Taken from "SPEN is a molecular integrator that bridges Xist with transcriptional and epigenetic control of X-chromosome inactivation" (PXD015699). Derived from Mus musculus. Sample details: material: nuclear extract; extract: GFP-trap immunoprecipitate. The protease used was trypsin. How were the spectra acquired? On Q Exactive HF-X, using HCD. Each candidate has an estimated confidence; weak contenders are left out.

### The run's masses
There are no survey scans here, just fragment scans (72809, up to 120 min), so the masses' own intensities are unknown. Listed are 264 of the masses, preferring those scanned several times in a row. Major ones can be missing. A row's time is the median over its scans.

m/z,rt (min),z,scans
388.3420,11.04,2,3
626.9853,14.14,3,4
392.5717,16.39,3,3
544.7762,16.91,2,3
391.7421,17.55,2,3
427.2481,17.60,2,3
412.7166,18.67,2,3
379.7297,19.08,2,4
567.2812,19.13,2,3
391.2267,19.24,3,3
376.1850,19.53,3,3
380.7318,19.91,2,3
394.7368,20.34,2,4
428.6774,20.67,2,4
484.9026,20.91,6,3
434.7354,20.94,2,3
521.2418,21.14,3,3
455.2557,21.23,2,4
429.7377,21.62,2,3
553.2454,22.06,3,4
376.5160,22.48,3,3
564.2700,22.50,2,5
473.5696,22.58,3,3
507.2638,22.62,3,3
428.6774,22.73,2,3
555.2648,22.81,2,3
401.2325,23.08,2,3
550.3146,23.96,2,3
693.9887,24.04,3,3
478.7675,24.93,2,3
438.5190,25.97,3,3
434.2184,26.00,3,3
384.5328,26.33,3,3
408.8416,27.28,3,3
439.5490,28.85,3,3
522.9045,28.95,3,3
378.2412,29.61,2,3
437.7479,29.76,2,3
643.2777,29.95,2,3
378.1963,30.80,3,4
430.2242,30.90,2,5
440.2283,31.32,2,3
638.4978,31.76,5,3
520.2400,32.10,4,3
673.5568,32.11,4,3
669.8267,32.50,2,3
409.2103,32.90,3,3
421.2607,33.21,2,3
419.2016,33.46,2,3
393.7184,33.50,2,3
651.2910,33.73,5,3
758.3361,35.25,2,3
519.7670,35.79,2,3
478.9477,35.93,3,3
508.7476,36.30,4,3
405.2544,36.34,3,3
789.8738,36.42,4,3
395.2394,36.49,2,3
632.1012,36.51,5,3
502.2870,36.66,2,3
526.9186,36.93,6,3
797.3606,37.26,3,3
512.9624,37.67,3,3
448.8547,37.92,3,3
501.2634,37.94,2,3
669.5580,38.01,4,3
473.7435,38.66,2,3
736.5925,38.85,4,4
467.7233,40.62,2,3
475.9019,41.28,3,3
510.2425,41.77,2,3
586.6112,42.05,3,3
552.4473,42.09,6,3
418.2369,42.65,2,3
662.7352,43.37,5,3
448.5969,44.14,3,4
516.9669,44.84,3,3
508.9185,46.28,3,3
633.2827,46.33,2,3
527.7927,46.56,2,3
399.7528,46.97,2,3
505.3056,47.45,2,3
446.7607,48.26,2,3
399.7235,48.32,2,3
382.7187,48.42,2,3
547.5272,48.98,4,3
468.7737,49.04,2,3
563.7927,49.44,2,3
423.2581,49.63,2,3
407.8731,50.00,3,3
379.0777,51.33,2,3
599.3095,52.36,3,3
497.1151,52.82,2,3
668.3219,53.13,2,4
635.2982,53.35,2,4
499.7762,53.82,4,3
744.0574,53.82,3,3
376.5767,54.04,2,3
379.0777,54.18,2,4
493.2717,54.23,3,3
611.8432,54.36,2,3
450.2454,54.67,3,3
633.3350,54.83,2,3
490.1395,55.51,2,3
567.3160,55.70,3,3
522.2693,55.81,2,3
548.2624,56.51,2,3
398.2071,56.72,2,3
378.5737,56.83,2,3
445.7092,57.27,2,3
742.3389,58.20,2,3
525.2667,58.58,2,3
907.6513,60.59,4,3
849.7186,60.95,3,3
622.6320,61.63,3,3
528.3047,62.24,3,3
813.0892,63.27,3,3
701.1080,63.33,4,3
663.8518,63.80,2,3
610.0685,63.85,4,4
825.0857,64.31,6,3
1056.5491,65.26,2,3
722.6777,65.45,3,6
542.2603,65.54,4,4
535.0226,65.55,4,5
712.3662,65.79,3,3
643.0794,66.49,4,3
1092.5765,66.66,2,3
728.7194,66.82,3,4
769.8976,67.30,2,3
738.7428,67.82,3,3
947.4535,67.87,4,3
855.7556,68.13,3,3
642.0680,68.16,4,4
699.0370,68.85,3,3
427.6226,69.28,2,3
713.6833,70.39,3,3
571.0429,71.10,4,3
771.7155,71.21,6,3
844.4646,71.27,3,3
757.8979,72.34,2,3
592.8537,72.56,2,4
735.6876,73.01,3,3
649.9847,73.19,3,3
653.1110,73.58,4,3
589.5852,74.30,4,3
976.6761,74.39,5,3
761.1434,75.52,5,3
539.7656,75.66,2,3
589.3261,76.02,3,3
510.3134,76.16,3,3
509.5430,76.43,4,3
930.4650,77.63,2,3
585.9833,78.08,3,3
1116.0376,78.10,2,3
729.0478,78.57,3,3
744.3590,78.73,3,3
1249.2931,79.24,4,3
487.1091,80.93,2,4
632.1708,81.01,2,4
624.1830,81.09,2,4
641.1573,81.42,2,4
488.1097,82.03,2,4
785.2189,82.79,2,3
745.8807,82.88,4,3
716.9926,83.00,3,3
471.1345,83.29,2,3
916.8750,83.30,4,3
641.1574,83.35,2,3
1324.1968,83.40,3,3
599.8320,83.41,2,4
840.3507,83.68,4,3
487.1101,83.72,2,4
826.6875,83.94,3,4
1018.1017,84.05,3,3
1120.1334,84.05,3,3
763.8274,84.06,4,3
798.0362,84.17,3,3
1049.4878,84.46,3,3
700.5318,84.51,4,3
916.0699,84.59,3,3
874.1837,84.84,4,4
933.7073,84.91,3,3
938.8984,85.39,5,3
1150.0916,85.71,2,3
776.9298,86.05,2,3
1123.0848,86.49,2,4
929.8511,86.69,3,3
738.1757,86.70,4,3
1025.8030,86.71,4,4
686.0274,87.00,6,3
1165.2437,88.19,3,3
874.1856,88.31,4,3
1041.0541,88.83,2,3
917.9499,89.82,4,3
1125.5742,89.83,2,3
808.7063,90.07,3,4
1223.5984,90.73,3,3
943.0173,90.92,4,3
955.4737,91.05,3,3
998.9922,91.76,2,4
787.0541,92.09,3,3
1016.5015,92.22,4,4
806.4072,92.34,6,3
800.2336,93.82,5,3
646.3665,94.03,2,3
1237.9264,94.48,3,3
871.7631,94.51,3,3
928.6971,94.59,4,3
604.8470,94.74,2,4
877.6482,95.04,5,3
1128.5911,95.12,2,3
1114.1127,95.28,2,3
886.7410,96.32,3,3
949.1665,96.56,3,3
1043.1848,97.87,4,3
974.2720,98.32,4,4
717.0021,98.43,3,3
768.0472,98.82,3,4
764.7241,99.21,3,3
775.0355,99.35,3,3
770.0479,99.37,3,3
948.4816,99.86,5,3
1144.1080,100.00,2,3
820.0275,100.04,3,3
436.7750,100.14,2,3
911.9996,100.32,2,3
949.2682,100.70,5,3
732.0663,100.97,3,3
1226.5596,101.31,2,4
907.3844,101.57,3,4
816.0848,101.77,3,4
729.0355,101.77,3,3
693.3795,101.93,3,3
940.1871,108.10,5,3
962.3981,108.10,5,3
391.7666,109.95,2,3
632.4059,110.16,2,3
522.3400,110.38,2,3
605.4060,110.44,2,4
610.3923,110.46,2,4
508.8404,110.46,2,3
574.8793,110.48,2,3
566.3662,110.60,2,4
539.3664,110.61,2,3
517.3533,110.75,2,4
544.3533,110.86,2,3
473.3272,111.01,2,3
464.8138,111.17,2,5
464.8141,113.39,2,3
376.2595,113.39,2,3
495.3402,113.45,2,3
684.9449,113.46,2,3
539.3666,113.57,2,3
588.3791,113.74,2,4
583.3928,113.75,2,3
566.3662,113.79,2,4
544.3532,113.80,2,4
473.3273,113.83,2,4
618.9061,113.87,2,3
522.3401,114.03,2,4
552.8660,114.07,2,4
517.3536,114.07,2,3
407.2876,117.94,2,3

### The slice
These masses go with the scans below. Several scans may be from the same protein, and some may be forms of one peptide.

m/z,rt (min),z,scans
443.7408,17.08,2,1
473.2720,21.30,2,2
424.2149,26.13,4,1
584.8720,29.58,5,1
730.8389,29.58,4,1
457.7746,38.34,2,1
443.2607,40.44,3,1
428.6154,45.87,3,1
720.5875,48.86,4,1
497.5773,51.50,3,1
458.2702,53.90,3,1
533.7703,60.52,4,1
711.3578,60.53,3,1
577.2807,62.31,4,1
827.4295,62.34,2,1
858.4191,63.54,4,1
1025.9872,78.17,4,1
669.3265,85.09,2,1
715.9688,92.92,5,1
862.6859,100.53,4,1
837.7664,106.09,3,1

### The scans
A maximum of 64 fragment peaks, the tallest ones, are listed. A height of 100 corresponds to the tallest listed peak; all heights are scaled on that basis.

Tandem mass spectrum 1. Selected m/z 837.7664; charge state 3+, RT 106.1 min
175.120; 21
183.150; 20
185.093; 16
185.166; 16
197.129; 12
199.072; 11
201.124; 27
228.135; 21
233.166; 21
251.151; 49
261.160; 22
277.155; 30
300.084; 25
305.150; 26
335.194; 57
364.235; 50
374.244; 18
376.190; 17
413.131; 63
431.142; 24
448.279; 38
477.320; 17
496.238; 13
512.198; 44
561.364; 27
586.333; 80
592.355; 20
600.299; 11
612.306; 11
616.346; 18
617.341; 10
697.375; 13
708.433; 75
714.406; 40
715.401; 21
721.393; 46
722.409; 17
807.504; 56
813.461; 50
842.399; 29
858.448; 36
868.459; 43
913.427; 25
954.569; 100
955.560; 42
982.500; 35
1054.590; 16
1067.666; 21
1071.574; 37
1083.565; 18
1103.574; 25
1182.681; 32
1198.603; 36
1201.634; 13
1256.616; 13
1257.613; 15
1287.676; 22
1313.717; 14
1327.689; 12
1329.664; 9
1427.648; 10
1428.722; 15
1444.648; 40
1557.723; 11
What each peak is: y3 at 335.194 | y4 at 448.279 | y5 at 561.364 | y6 at 708.433 | y7 at 807.504 | y8 at 954.569 | y10 at 1182.681 | y11 at 1313.717 | b2 at 251.151 | b3 at 364.235 | b4 at 477.320 | b6 at 721.393 | b7 at 868.459 | b8 at 982.500 | b12 at 1444.648 | b13 at 1557.723 | internal-LS at 201.124 | internal-IF-CO at 233.166 | internal-IF at 261.160 | internal-FLL at 374.244 | internal-DIF at 376.190
Putative IDs:
1) IHLIDEFNTDMDIFVFLLSTK (secure)

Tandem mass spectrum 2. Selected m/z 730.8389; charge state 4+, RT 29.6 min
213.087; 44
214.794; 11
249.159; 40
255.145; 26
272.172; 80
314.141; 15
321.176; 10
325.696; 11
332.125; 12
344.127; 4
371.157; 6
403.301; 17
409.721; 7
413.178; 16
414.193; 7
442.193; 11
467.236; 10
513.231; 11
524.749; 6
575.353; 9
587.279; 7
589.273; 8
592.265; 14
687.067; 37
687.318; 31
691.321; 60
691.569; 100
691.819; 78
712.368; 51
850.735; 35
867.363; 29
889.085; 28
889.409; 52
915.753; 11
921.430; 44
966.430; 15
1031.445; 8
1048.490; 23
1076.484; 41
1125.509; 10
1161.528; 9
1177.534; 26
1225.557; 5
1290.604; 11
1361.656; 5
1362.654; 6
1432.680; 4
What each peak is: y3 at 403.301 | y5 at 575.353 | y7²⁺ at 409.721 | y8²⁺ at 467.236 | y9 at 1048.490 | y9²⁺ at 524.749 | y10 at 1177.534 | y10²⁺ at 589.273 | y11 at 1290.604 | y12 at 1361.656 | y13 at 1432.680 | y21²⁺ at 1125.509 | y25³⁺ at 850.735 | y26³⁺ at 889.085 | y27³⁺ at 921.430 | y27⁴⁺ at 691.321 | b4 at 371.157 | y9-NH3 at 1031.445 | b13-H2O²⁺ at 592.265 | internal-PDTGA at 442.193 | internal-PDTGAA at 513.231 | y27⁴⁺+i at 691.569 | y27⁴⁺+2i at 691.819 | y12+i at 1362.654
Putative IDs:
1) GTPDTGAASEEKGDTAAALEDDNEGDKKK (probable)

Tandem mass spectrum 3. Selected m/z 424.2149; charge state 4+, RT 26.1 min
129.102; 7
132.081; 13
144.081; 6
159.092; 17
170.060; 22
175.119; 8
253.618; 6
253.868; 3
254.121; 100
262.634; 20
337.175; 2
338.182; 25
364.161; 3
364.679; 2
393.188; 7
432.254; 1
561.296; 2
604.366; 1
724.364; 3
What each peak is: y1 at 175.119 | y3 at 432.254 | y4 at 561.296 | y5 at 724.364
Putative IDs:
1) TKPADEQSIYEKER (probable)

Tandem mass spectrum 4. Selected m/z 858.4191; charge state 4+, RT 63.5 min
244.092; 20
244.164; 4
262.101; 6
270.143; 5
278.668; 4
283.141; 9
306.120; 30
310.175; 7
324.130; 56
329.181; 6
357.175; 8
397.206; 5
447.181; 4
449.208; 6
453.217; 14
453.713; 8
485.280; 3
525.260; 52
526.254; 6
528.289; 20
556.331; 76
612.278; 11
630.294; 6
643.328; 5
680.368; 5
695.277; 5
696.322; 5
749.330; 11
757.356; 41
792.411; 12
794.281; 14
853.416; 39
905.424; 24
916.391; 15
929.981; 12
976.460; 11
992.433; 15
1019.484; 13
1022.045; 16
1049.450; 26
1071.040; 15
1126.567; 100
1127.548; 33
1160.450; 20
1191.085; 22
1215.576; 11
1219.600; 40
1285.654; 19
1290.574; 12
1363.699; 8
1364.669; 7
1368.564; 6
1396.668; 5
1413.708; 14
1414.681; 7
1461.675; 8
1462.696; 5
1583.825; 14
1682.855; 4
What each peak is: y5 at 528.289 | y6 at 695.277 | y8 at 905.424 | y8²⁺ at 453.217 | y13 at 1364.669 | y18²⁺ at 929.981 | y21²⁺ at 1071.040 | y31³⁺ at 1019.484 | b3 at 262.101 | b14 at 1290.574 | y21-H3PO4²⁺ at 1022.045 | y24-NH3²⁺ at 1219.600 | b3-H2O at 244.092 | b4-H2O at 357.175 | b13-NH3 at 1160.450 | b21-H2O²⁺ at 976.460 | internal-PAT at 270.143 | internal-PNA at 283.141
Putative IDs:
1) SSSLPSASGDSSNLPNAPATKPSIASTPLS[+79.9663]PQAGR (uncertain)

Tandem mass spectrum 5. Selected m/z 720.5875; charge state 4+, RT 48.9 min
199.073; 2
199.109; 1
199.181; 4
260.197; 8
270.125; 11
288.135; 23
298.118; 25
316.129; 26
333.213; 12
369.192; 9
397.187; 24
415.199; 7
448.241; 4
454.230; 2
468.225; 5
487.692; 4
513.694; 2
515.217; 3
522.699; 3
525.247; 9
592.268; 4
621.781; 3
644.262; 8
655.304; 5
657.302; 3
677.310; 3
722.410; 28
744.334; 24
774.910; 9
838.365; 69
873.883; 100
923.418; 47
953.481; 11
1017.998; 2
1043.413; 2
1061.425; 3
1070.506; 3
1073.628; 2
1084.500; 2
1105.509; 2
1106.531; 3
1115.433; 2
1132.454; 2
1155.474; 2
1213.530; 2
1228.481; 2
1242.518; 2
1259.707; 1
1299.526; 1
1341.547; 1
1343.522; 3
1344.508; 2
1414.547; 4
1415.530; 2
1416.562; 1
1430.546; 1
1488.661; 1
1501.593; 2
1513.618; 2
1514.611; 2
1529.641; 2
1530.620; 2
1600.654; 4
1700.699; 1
What each peak is: y2 at 260.197 | y9 at 1073.628 | y10 at 1259.707 | y17²⁺ at 953.481 | y18²⁺ at 1017.998 | b5 at 515.217 | b6 at 644.262 | b9²⁺ at 487.692 | b10 at 1061.425 | b11 at 1132.454 | b10-H2O at 1043.413 | b10-NH3²⁺ at 522.699 | b11-NH3 at 1115.433
Putative IDs:
1) GDRGEESNESAEASSNWEKQESIVLK (probable)

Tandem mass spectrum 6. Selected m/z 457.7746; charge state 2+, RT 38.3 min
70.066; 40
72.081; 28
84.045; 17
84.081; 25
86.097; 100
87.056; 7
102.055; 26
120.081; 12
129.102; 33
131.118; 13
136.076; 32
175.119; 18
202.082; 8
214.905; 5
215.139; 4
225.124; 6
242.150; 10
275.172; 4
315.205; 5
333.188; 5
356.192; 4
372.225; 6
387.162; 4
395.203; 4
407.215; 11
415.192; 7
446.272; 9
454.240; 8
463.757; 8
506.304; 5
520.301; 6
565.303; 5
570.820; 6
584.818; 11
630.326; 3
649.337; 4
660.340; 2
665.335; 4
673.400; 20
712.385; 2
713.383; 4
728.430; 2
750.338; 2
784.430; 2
What each peak is: y1 at 175.119 | y3 at 333.188 | y4 at 446.272 | y6 at 673.400 | b2 at 242.150 | b3 at 356.192 | y7-NH3 at 784.430 | b2-NH3 at 225.124 | imm. Q-NH3 at 84.045 | imm. L/I at 86.097 | imm. N at 87.056
Putative IDs:
1) LQNIIASR (secure)
Probably mixed in: ARPEPNPVIEGDLKPAK/4 at m/z 458.51, with y3 at 315.205 | b4 at 454.240 | b6 at 665.335 | y7 at 728.430

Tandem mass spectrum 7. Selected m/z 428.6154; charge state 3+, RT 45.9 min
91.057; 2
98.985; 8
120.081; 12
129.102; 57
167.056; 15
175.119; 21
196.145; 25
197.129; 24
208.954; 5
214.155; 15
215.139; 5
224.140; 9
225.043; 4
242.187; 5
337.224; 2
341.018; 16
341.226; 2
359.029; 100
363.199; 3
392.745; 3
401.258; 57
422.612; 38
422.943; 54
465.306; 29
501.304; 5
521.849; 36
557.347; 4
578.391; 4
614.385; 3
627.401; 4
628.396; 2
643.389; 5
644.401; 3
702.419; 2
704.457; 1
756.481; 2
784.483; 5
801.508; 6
What each peak is: y1 at 175.119 | y5 at 704.457 | y6 at 801.508 | y6²⁺ at 401.258 | y7²⁺ at 465.306 | y8²⁺ at 521.849 | y9²⁺ at 578.391 | y6-NH3 at 784.483 | y6-NH3²⁺ at 392.745 | b2-H2O at 224.140 | b3-H2O at 337.224 | a2 at 214.155 | precursor-H2O³⁺ at 422.612 | precursor-NH3³⁺ at 422.943 | internal-IK at 242.187 | internal-PFILR at 627.401 | imm. F at 120.081
Putative IDs:
1) QIIKPFILRR (secure)

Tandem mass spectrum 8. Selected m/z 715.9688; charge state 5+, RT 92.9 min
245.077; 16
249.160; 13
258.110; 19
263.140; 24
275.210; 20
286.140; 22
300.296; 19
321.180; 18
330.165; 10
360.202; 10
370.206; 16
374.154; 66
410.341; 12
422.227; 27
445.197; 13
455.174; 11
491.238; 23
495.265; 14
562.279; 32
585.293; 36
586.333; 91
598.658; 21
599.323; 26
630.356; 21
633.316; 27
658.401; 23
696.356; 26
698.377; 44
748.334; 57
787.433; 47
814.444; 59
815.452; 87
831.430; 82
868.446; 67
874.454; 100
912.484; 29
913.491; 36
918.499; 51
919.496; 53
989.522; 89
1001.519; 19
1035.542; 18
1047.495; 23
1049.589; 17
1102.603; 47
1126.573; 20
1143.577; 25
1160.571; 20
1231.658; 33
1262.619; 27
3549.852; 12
What each peak is: y2 at 275.210 | y5 at 658.401 | y6 at 787.433 | y7 at 918.499 | y8 at 989.522 | y8²⁺ at 495.265 | y9 at 1102.603 | y10 at 1231.658 | y20³⁺ at 831.430 | b3 at 330.165 | b4 at 445.197 | y17-H2O²⁺ at 1035.542 | internal-LDG at 286.140 | internal-IQQ at 370.206 | y7+i at 919.496
Putative IDs:
1) TVEDLDGLIQQIYRDQDLTQEIAMEHFVKK (probable)

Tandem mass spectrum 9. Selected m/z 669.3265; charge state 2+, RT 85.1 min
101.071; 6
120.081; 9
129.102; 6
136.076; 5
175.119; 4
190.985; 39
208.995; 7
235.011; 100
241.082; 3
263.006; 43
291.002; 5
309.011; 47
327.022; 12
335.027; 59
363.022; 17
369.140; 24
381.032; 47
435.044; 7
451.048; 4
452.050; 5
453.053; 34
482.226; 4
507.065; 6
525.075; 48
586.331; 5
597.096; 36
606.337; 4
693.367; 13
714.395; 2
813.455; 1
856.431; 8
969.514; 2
What each peak is: y1 at 175.119 | y5 at 606.337 | y6 at 693.367 | y7 at 856.431 | y8 at 969.514 | b2 at 241.082 | b3 at 369.140 | b4 at 482.226 | imm. Q at 101.071 | imm. F at 120.081 | imm. Y at 136.076
Putative IDs:
1) [-17.0265]-QEQLYSGLFNR (probable)

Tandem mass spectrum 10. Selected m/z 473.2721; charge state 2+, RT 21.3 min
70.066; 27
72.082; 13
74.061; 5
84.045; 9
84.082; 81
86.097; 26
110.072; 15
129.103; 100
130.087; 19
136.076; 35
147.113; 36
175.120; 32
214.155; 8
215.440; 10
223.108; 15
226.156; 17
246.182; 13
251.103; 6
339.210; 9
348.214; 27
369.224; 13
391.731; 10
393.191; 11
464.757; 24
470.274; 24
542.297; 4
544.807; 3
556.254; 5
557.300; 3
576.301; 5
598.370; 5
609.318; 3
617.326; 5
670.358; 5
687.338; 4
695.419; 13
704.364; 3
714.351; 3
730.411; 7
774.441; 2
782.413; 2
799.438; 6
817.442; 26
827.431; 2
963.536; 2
What each peak is: y1 at 147.113 | y5 at 617.326 | y6 at 730.411 | y7 at 817.442 | b5 at 557.300 | b7 at 799.438 | y1-H2O at 129.103 | y1-NH3 at 130.087 | b7-NH3 at 782.413 | precursor-NH3²⁺ at 464.757 | imm. E-H2O at 84.045 | imm. K-NH3 at 84.082 | imm. L/I at 86.097
Putative IDs:
1) KSINNLEK (secure)

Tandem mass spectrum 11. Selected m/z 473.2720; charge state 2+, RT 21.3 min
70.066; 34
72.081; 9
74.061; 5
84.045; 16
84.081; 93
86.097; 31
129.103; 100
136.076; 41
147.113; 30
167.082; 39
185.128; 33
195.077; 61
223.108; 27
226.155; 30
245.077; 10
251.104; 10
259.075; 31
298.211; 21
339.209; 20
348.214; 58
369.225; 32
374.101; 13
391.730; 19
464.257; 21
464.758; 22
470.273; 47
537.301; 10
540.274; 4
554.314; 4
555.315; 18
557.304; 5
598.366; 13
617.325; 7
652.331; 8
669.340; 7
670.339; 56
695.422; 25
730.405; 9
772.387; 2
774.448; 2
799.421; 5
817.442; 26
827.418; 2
The same precursor as scan 10 and at about the same time. Recurring here: scan 10's b5, b7, y1, y5, y6 and y7.
What each peak is: y1 at 147.113 | y5 at 617.325 | y6 at 730.405 | y7 at 817.442 | b5 at 557.304 | b7 at 799.421 | y1-H2O at 129.103 | b5-NH3 at 540.274 | precursor-NH3²⁺ at 464.758 | imm. E-H2O at 84.045 | imm. K-NH3 at 84.081 | imm. L/I at 86.097
Putative IDs:
1) KSINNLEK (probable)

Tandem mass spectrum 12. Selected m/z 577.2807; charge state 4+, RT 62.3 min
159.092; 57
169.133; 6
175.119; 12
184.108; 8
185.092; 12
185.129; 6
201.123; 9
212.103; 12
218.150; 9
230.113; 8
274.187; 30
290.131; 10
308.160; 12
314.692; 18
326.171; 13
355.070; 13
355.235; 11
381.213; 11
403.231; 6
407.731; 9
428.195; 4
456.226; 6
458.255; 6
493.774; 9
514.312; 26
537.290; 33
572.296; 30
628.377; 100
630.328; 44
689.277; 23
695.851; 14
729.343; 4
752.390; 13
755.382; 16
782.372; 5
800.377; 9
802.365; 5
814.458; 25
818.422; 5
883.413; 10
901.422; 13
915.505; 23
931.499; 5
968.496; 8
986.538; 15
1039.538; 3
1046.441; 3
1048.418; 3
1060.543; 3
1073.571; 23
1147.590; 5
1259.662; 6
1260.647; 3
What each peak is: y2 at 218.150 | y7 at 818.422 | y8 at 931.499 | y9 at 1060.543 | y10 at 1147.590 | y11 at 1260.647 | b6 at 689.277 | b7 at 802.365 | b9 at 1046.441 | y2-NH3 at 201.123
Putative IDs:
1) RNDSSELEDLSELEDLKDAK (probable)

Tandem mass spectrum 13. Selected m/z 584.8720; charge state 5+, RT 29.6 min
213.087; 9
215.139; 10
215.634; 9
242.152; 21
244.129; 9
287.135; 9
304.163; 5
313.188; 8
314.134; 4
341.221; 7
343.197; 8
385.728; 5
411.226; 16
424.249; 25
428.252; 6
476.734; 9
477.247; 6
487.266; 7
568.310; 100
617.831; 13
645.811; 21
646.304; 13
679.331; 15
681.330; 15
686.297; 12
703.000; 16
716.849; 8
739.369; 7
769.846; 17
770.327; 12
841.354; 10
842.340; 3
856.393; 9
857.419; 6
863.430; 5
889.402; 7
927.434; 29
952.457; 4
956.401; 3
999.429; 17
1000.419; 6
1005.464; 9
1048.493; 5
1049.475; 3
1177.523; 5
What each peak is: y9 at 1048.493 | y10 at 1177.523 | y11²⁺ at 645.811 | y12²⁺ at 681.330 | y13²⁺ at 716.849
Putative IDs:
1) GTPDTGAASEEKGDTAAALEDDNEGDKKK (uncertain)

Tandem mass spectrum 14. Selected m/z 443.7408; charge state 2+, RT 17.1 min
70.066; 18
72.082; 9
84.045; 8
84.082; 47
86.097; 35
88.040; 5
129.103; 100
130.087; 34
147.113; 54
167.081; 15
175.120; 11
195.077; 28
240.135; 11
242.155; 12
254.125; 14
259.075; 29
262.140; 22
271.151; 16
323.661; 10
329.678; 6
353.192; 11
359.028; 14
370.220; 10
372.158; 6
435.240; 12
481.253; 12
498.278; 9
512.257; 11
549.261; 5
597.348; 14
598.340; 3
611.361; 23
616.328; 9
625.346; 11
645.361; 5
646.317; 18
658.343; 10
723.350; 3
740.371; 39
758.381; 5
What each peak is: y1 at 147.113 | y2 at 262.140 | y6 at 616.328 | b2 at 271.151 | b5 at 512.257 | b6 at 625.346 | b7 at 740.371 | y1-H2O at 129.103 | y1-NH3 at 130.087 | b2-NH3 at 254.125 | b7-NH3 at 723.350 | a6 at 597.348 | imm. P at 70.066 | imm. K-NH3 at 84.082 | imm. L/I at 86.097 | imm. D at 88.040
Putative IDs:
1) NRPGSLDK (secure)

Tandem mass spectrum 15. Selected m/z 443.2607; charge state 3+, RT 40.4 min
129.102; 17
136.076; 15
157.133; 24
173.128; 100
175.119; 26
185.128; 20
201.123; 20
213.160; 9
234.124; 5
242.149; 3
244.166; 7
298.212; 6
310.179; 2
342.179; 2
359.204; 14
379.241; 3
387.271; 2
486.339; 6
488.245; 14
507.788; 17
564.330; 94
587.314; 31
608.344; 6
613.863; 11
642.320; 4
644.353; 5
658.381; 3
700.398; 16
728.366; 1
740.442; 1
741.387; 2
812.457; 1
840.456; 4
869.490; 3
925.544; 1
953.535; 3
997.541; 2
What each peak is: y1 at 175.119 | y3 at 387.271 | y4 at 486.339 | y6²⁺ at 379.241 | y8²⁺ at 507.788 | y9²⁺ at 564.330 | y10²⁺ at 613.863 | b2 at 201.123 | y6-NH3 at 740.442 | y7-NH3 at 869.490 | y8-NH3 at 997.541 | a2 at 173.128 | internal-VI at 213.160 | internal-IQ at 242.149
Putative IDs:
1) TVIQERDVVIR (secure)

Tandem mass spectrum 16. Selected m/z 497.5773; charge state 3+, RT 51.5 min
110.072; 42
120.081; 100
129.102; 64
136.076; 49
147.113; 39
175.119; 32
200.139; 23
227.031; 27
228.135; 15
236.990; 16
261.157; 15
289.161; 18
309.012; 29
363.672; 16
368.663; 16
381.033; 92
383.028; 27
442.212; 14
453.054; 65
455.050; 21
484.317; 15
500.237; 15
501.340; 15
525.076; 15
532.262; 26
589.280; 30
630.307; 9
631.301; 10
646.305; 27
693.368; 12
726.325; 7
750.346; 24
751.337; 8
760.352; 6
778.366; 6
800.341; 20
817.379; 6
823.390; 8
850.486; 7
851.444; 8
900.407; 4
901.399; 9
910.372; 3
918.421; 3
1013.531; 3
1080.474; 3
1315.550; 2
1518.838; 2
What each peak is: y1 at 175.119 | y2 at 289.161 | y4 at 532.262 | y5 at 589.280 | y6 at 646.305 | y7 at 760.352 | y8 at 817.379 | y9 at 918.421 | b2 at 228.135 | y8-NH3 at 800.341 | y9-H2O at 900.407 | y9-NH3 at 901.399 | b4-H2O at 442.212 | a2 at 200.139
Putative IDs:
1) QVTMLTGNGGGWNR (secure)

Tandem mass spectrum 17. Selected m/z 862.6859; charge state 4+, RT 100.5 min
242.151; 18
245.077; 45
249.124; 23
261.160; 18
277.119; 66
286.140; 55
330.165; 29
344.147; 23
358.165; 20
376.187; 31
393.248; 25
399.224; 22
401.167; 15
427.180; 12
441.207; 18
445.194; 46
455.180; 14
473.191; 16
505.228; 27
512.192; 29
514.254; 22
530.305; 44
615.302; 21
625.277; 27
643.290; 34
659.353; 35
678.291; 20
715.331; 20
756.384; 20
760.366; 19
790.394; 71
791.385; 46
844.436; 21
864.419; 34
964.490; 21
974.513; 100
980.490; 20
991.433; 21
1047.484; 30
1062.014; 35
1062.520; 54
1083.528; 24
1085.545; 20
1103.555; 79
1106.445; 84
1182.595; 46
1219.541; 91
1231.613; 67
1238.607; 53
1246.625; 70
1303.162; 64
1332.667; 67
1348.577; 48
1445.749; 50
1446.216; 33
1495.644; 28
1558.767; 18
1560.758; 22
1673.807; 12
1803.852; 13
Against scan 8, the neutral mass is about 128.09 Da lighter. The peaks in common include scan 8's b3 and b4. Shifted by that mass: scan 8's y5 to 530.305 (y4 here), y6 to 659.353 (y5 here), y7 to 790.394 (y6 here), y9 to 974.513 (y8 here), y10 to 1103.555 (y9 here).
What each peak is: y3 at 393.248 | y4 at 530.305 | y5 at 659.353 | y6 at 790.394 | y8 at 974.513 | y9 at 1103.555 | y10 at 1231.613 | y11 at 1332.667 | y12 at 1445.749 | y13 at 1560.758 | y15 at 1803.852 | y16²⁺ at 980.490 | y17²⁺ at 1062.014 | y19²⁺ at 1182.595 | y20²⁺ at 1246.625 | y21²⁺ at 1303.162 | y28²⁺ at 1673.807 | b3 at 330.165 | b4 at 445.194 | y9-H2O at 1085.545 | b4-H2O at 427.180 | internal-IQ at 242.151 | internal-ED at 245.077 | internal-LDG at 286.140 | internal-VED at 344.147 | internal-LDGL at 399.224 | internal-DLDG at 401.167 | internal-EDLD at 473.191 | y17²⁺+i at 1062.520
Putative IDs:
1) TVEDLDGLIQQIYRDQDLTQEIAMEHFVK (secure)

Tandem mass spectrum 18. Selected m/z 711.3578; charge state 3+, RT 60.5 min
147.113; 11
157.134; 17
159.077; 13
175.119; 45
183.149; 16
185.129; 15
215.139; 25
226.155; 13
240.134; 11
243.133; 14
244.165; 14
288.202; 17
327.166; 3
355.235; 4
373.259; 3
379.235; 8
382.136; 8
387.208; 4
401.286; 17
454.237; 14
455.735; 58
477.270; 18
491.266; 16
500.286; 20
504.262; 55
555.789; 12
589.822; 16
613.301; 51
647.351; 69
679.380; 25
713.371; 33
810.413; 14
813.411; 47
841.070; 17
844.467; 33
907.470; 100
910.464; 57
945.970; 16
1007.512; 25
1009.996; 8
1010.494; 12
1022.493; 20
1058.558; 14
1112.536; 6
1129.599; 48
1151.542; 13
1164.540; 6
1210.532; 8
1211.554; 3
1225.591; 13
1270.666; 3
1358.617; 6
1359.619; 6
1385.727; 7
What each peak is: y1 at 175.119 | y2 at 288.202 | y3 at 401.286 | y5 at 679.380 | y6 at 810.413 | y7 at 907.470 | y7²⁺ at 454.237 | y8 at 1022.493 | y9 at 1151.542 | y11 at 1359.619 | y16²⁺ at 1009.996 | b2 at 243.133 | b7 at 844.467 | b8²⁺ at 491.266 | b9²⁺ at 555.789 | b10 at 1225.591 | b10²⁺ at 613.301 | a2 at 215.139 | internal-HED at 382.136 | y16²⁺+i at 1010.494
Putative IDs:
1) LEQFRVAHEDPMYDIIR (secure)

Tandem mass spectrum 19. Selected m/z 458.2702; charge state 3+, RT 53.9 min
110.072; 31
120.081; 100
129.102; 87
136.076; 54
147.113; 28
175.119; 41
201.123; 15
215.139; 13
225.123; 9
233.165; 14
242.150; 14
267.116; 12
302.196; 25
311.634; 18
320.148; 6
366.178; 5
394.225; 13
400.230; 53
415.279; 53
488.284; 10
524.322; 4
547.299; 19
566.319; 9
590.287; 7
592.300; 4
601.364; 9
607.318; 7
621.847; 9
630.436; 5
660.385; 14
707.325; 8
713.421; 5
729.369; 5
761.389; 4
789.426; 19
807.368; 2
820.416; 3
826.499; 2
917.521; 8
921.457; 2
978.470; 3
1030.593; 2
What each peak is: y1 at 175.119 | y3 at 400.230 | y4 at 547.299 | y5 at 660.385 | y6 at 789.426 | y7 at 917.521 | b2 at 242.150 | b6 at 713.421 | b7 at 826.499 | y10-NH3²⁺ at 621.847 | b2-NH3 at 225.123 | internal-TL at 215.139 | imm. F at 120.081
Putative IDs:
1) LQTLKELFPQR (secure)

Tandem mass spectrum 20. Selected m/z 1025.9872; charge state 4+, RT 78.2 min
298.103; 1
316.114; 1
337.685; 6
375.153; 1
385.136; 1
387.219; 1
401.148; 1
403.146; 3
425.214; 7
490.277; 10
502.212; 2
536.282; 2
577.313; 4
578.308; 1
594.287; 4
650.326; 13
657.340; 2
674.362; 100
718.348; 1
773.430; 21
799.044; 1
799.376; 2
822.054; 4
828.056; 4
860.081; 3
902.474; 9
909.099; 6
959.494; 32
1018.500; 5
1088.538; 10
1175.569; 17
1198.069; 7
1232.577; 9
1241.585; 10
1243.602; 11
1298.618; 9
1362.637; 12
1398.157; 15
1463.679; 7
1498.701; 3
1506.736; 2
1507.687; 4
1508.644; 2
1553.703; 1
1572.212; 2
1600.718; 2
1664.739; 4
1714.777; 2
What each peak is: y4 at 490.277 | y5 at 577.313 | y6 at 674.362 | y6²⁺ at 337.685 | y7 at 773.430 | y7²⁺ at 387.219 | y8 at 902.474 | y9 at 959.494 | y10 at 1088.538 | y11 at 1175.569 | b4 at 425.214 | b6 at 650.326 | b10²⁺ at 536.282 | b12 at 1243.602 | b23²⁺ at 1198.069 | b23³⁺ at 799.044 | b24²⁺ at 1241.585 | b24³⁺ at 828.056 | b26²⁺ at 1362.637 | b27²⁺ at 1398.157 | b28²⁺ at 1463.679 | b32²⁺ at 1664.739 | y6-NH3 at 657.340 | b24-H2O²⁺ at 1232.577 | internal-EGE-H2O at 298.103 | internal-EGE at 316.114 | internal-ETSG at 375.153 | internal-SEGE at 403.146 | internal-PPNLGD at 594.287 | b23³⁺+i at 799.376
Putative IDs:
1) LSHSPQPPNLGDPVEHLSETSGDSLEAMSEGEVPSPFAR (probable)

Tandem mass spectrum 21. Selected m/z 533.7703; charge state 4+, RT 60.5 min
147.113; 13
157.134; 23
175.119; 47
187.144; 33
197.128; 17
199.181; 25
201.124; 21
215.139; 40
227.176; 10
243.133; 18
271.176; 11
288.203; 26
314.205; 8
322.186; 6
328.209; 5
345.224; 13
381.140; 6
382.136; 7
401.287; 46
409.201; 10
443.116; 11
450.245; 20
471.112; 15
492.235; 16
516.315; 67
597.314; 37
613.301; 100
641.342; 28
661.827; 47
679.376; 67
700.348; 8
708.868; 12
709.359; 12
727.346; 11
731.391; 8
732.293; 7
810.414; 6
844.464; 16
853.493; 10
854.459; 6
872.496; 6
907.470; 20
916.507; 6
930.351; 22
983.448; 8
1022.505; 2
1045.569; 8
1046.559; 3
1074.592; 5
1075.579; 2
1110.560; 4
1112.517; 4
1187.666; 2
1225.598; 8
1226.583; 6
Same neutral mass as scan 18, in a different charge state and at about the same time. Shared peaks include scan 18's b10²⁺, y1, y2, y3, y5, y6, y7 and y8.
What each peak is: y1 at 175.119 | y2 at 288.203 | y3 at 401.287 | y4 at 516.315 | y5 at 679.376 | y6 at 810.414 | y7 at 907.470 | y8 at 1022.505 | b2 at 243.133 | b7 at 844.464 | b9 at 1110.560 | b10 at 1225.598 | b10²⁺ at 613.301 | b10³⁺ at 409.201 | b11²⁺ at 661.827 | b12²⁺ at 727.346 | y2-NH3 at 271.176 | a2 at 215.139 | internal-II-CO at 199.181 | internal-II at 227.176 | internal-HED at 382.136
Putative IDs:
1) LEQFRVAHEDPMYDIIR (secure)

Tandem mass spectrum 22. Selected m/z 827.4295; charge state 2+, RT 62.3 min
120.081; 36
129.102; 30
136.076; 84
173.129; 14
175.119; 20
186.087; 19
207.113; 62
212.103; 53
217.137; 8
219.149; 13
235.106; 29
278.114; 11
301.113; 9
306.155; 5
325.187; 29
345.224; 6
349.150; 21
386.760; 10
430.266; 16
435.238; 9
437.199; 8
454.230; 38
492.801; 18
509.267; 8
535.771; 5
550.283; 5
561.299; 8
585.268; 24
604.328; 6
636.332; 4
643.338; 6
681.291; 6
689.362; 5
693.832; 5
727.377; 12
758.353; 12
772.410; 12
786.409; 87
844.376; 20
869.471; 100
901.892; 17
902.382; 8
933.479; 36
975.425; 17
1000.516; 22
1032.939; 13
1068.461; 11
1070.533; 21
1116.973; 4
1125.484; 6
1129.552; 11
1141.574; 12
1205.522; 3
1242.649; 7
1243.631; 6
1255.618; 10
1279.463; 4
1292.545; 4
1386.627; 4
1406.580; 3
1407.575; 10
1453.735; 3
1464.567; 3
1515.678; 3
What each peak is: y4 at 430.266 | y6 at 604.328 | y8 at 772.410 | y9 at 869.471 | y9²⁺ at 435.238 | y10 at 1000.516 | y11 at 1129.552 | y12 at 1242.649 | y14 at 1453.735 | y14²⁺ at 727.377 | y1-H2O at 129.102 | b6-H2O at 636.332 | a2 at 173.129
Putative IDs:
1) SIPNLEMPPASSPVSK (secure)

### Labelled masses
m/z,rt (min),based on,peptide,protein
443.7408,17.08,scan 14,NRPGSLDK,Skt
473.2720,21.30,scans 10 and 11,KSINNLEK,Smarcad1
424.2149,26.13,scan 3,TKPADEQSIYEKER,Smarcad1
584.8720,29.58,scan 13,GTPDTGAASEEKGDTAAALEDDNEGDKKK (uncertain),"Eif5b, if the peptide is right"
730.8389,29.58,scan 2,GTPDTGAASEEKGDTAAALEDDNEGDKKK,Eif5b
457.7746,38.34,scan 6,LQNIIASR,Ssx2ip
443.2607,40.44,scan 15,TVIQERDVVIR,Smarcad1
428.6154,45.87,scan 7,QIIKPFILRR,Smarcad1
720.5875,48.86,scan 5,GDRGEESNESAEASSNWEKQESIVLK,Smarcad1
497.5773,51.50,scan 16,QVTMLTGNGGGWNR,Smarcad1
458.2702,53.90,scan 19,LQTLKELFPQR,Smarcad1
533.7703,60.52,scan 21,LEQFRVAHEDPMYDIIR,rp9
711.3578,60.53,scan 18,LEQFRVAHEDPMYDIIR,rp9
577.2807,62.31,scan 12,RNDSSELEDLSELEDLKDAK,Smarcad1
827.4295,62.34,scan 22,SIPNLEMPPASSPVSK,Skt
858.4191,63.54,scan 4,SSSLPSASGDSSNLPNAPATKPSIASTPLS[+79.9663]PQAGR (uncertain),"Skt, if the peptide is right"
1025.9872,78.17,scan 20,LSHSPQPPNLGDPVEHLSETSGDSLEAMSEGEVPSPFAR,Skt
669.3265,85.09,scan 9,[-17.0265]-QEQLYSGLFNR,Smarcad1
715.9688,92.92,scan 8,TVEDLDGLIQQIYRDQDLTQEIAMEHFVKK,Akap8l
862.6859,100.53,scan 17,TVEDLDGLIQQIYRDQDLTQEIAMEHFVK,Akap8l
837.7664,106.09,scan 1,IHLIDEFNTDMDIFVFLLSTK,Smarcad1

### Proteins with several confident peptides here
- Scans 1, 3, 5, 7, 9, 10, 11, 12, 15, 16 and 19: 10 peptides of SWI/SNF-related matrix-associated actin-dependent regulator of chromatin subfamily A containing DEAD/H box 1 (Smarcad1, Q04692). These scans cover residues 141-171, 229-254, 442-452, 467-480, 689-702, 708-717, 742-752, 755-762 and 905-925 of its 1021 residues.
- Scans 8 and 17: 2 peptides of A-kinase anchor protein 8-like (Akap8l, Q9R0L7). These scans cover residues 450-479 of its 642 residues.
- Scans 14, 20 and 22: 3 peptides of Sickle tail protein (Skt, A2AQ25). These scans cover residues 124-162, 1006-1021 and 1758-1765 of its 1946 residues. Scan 4 may belong here too.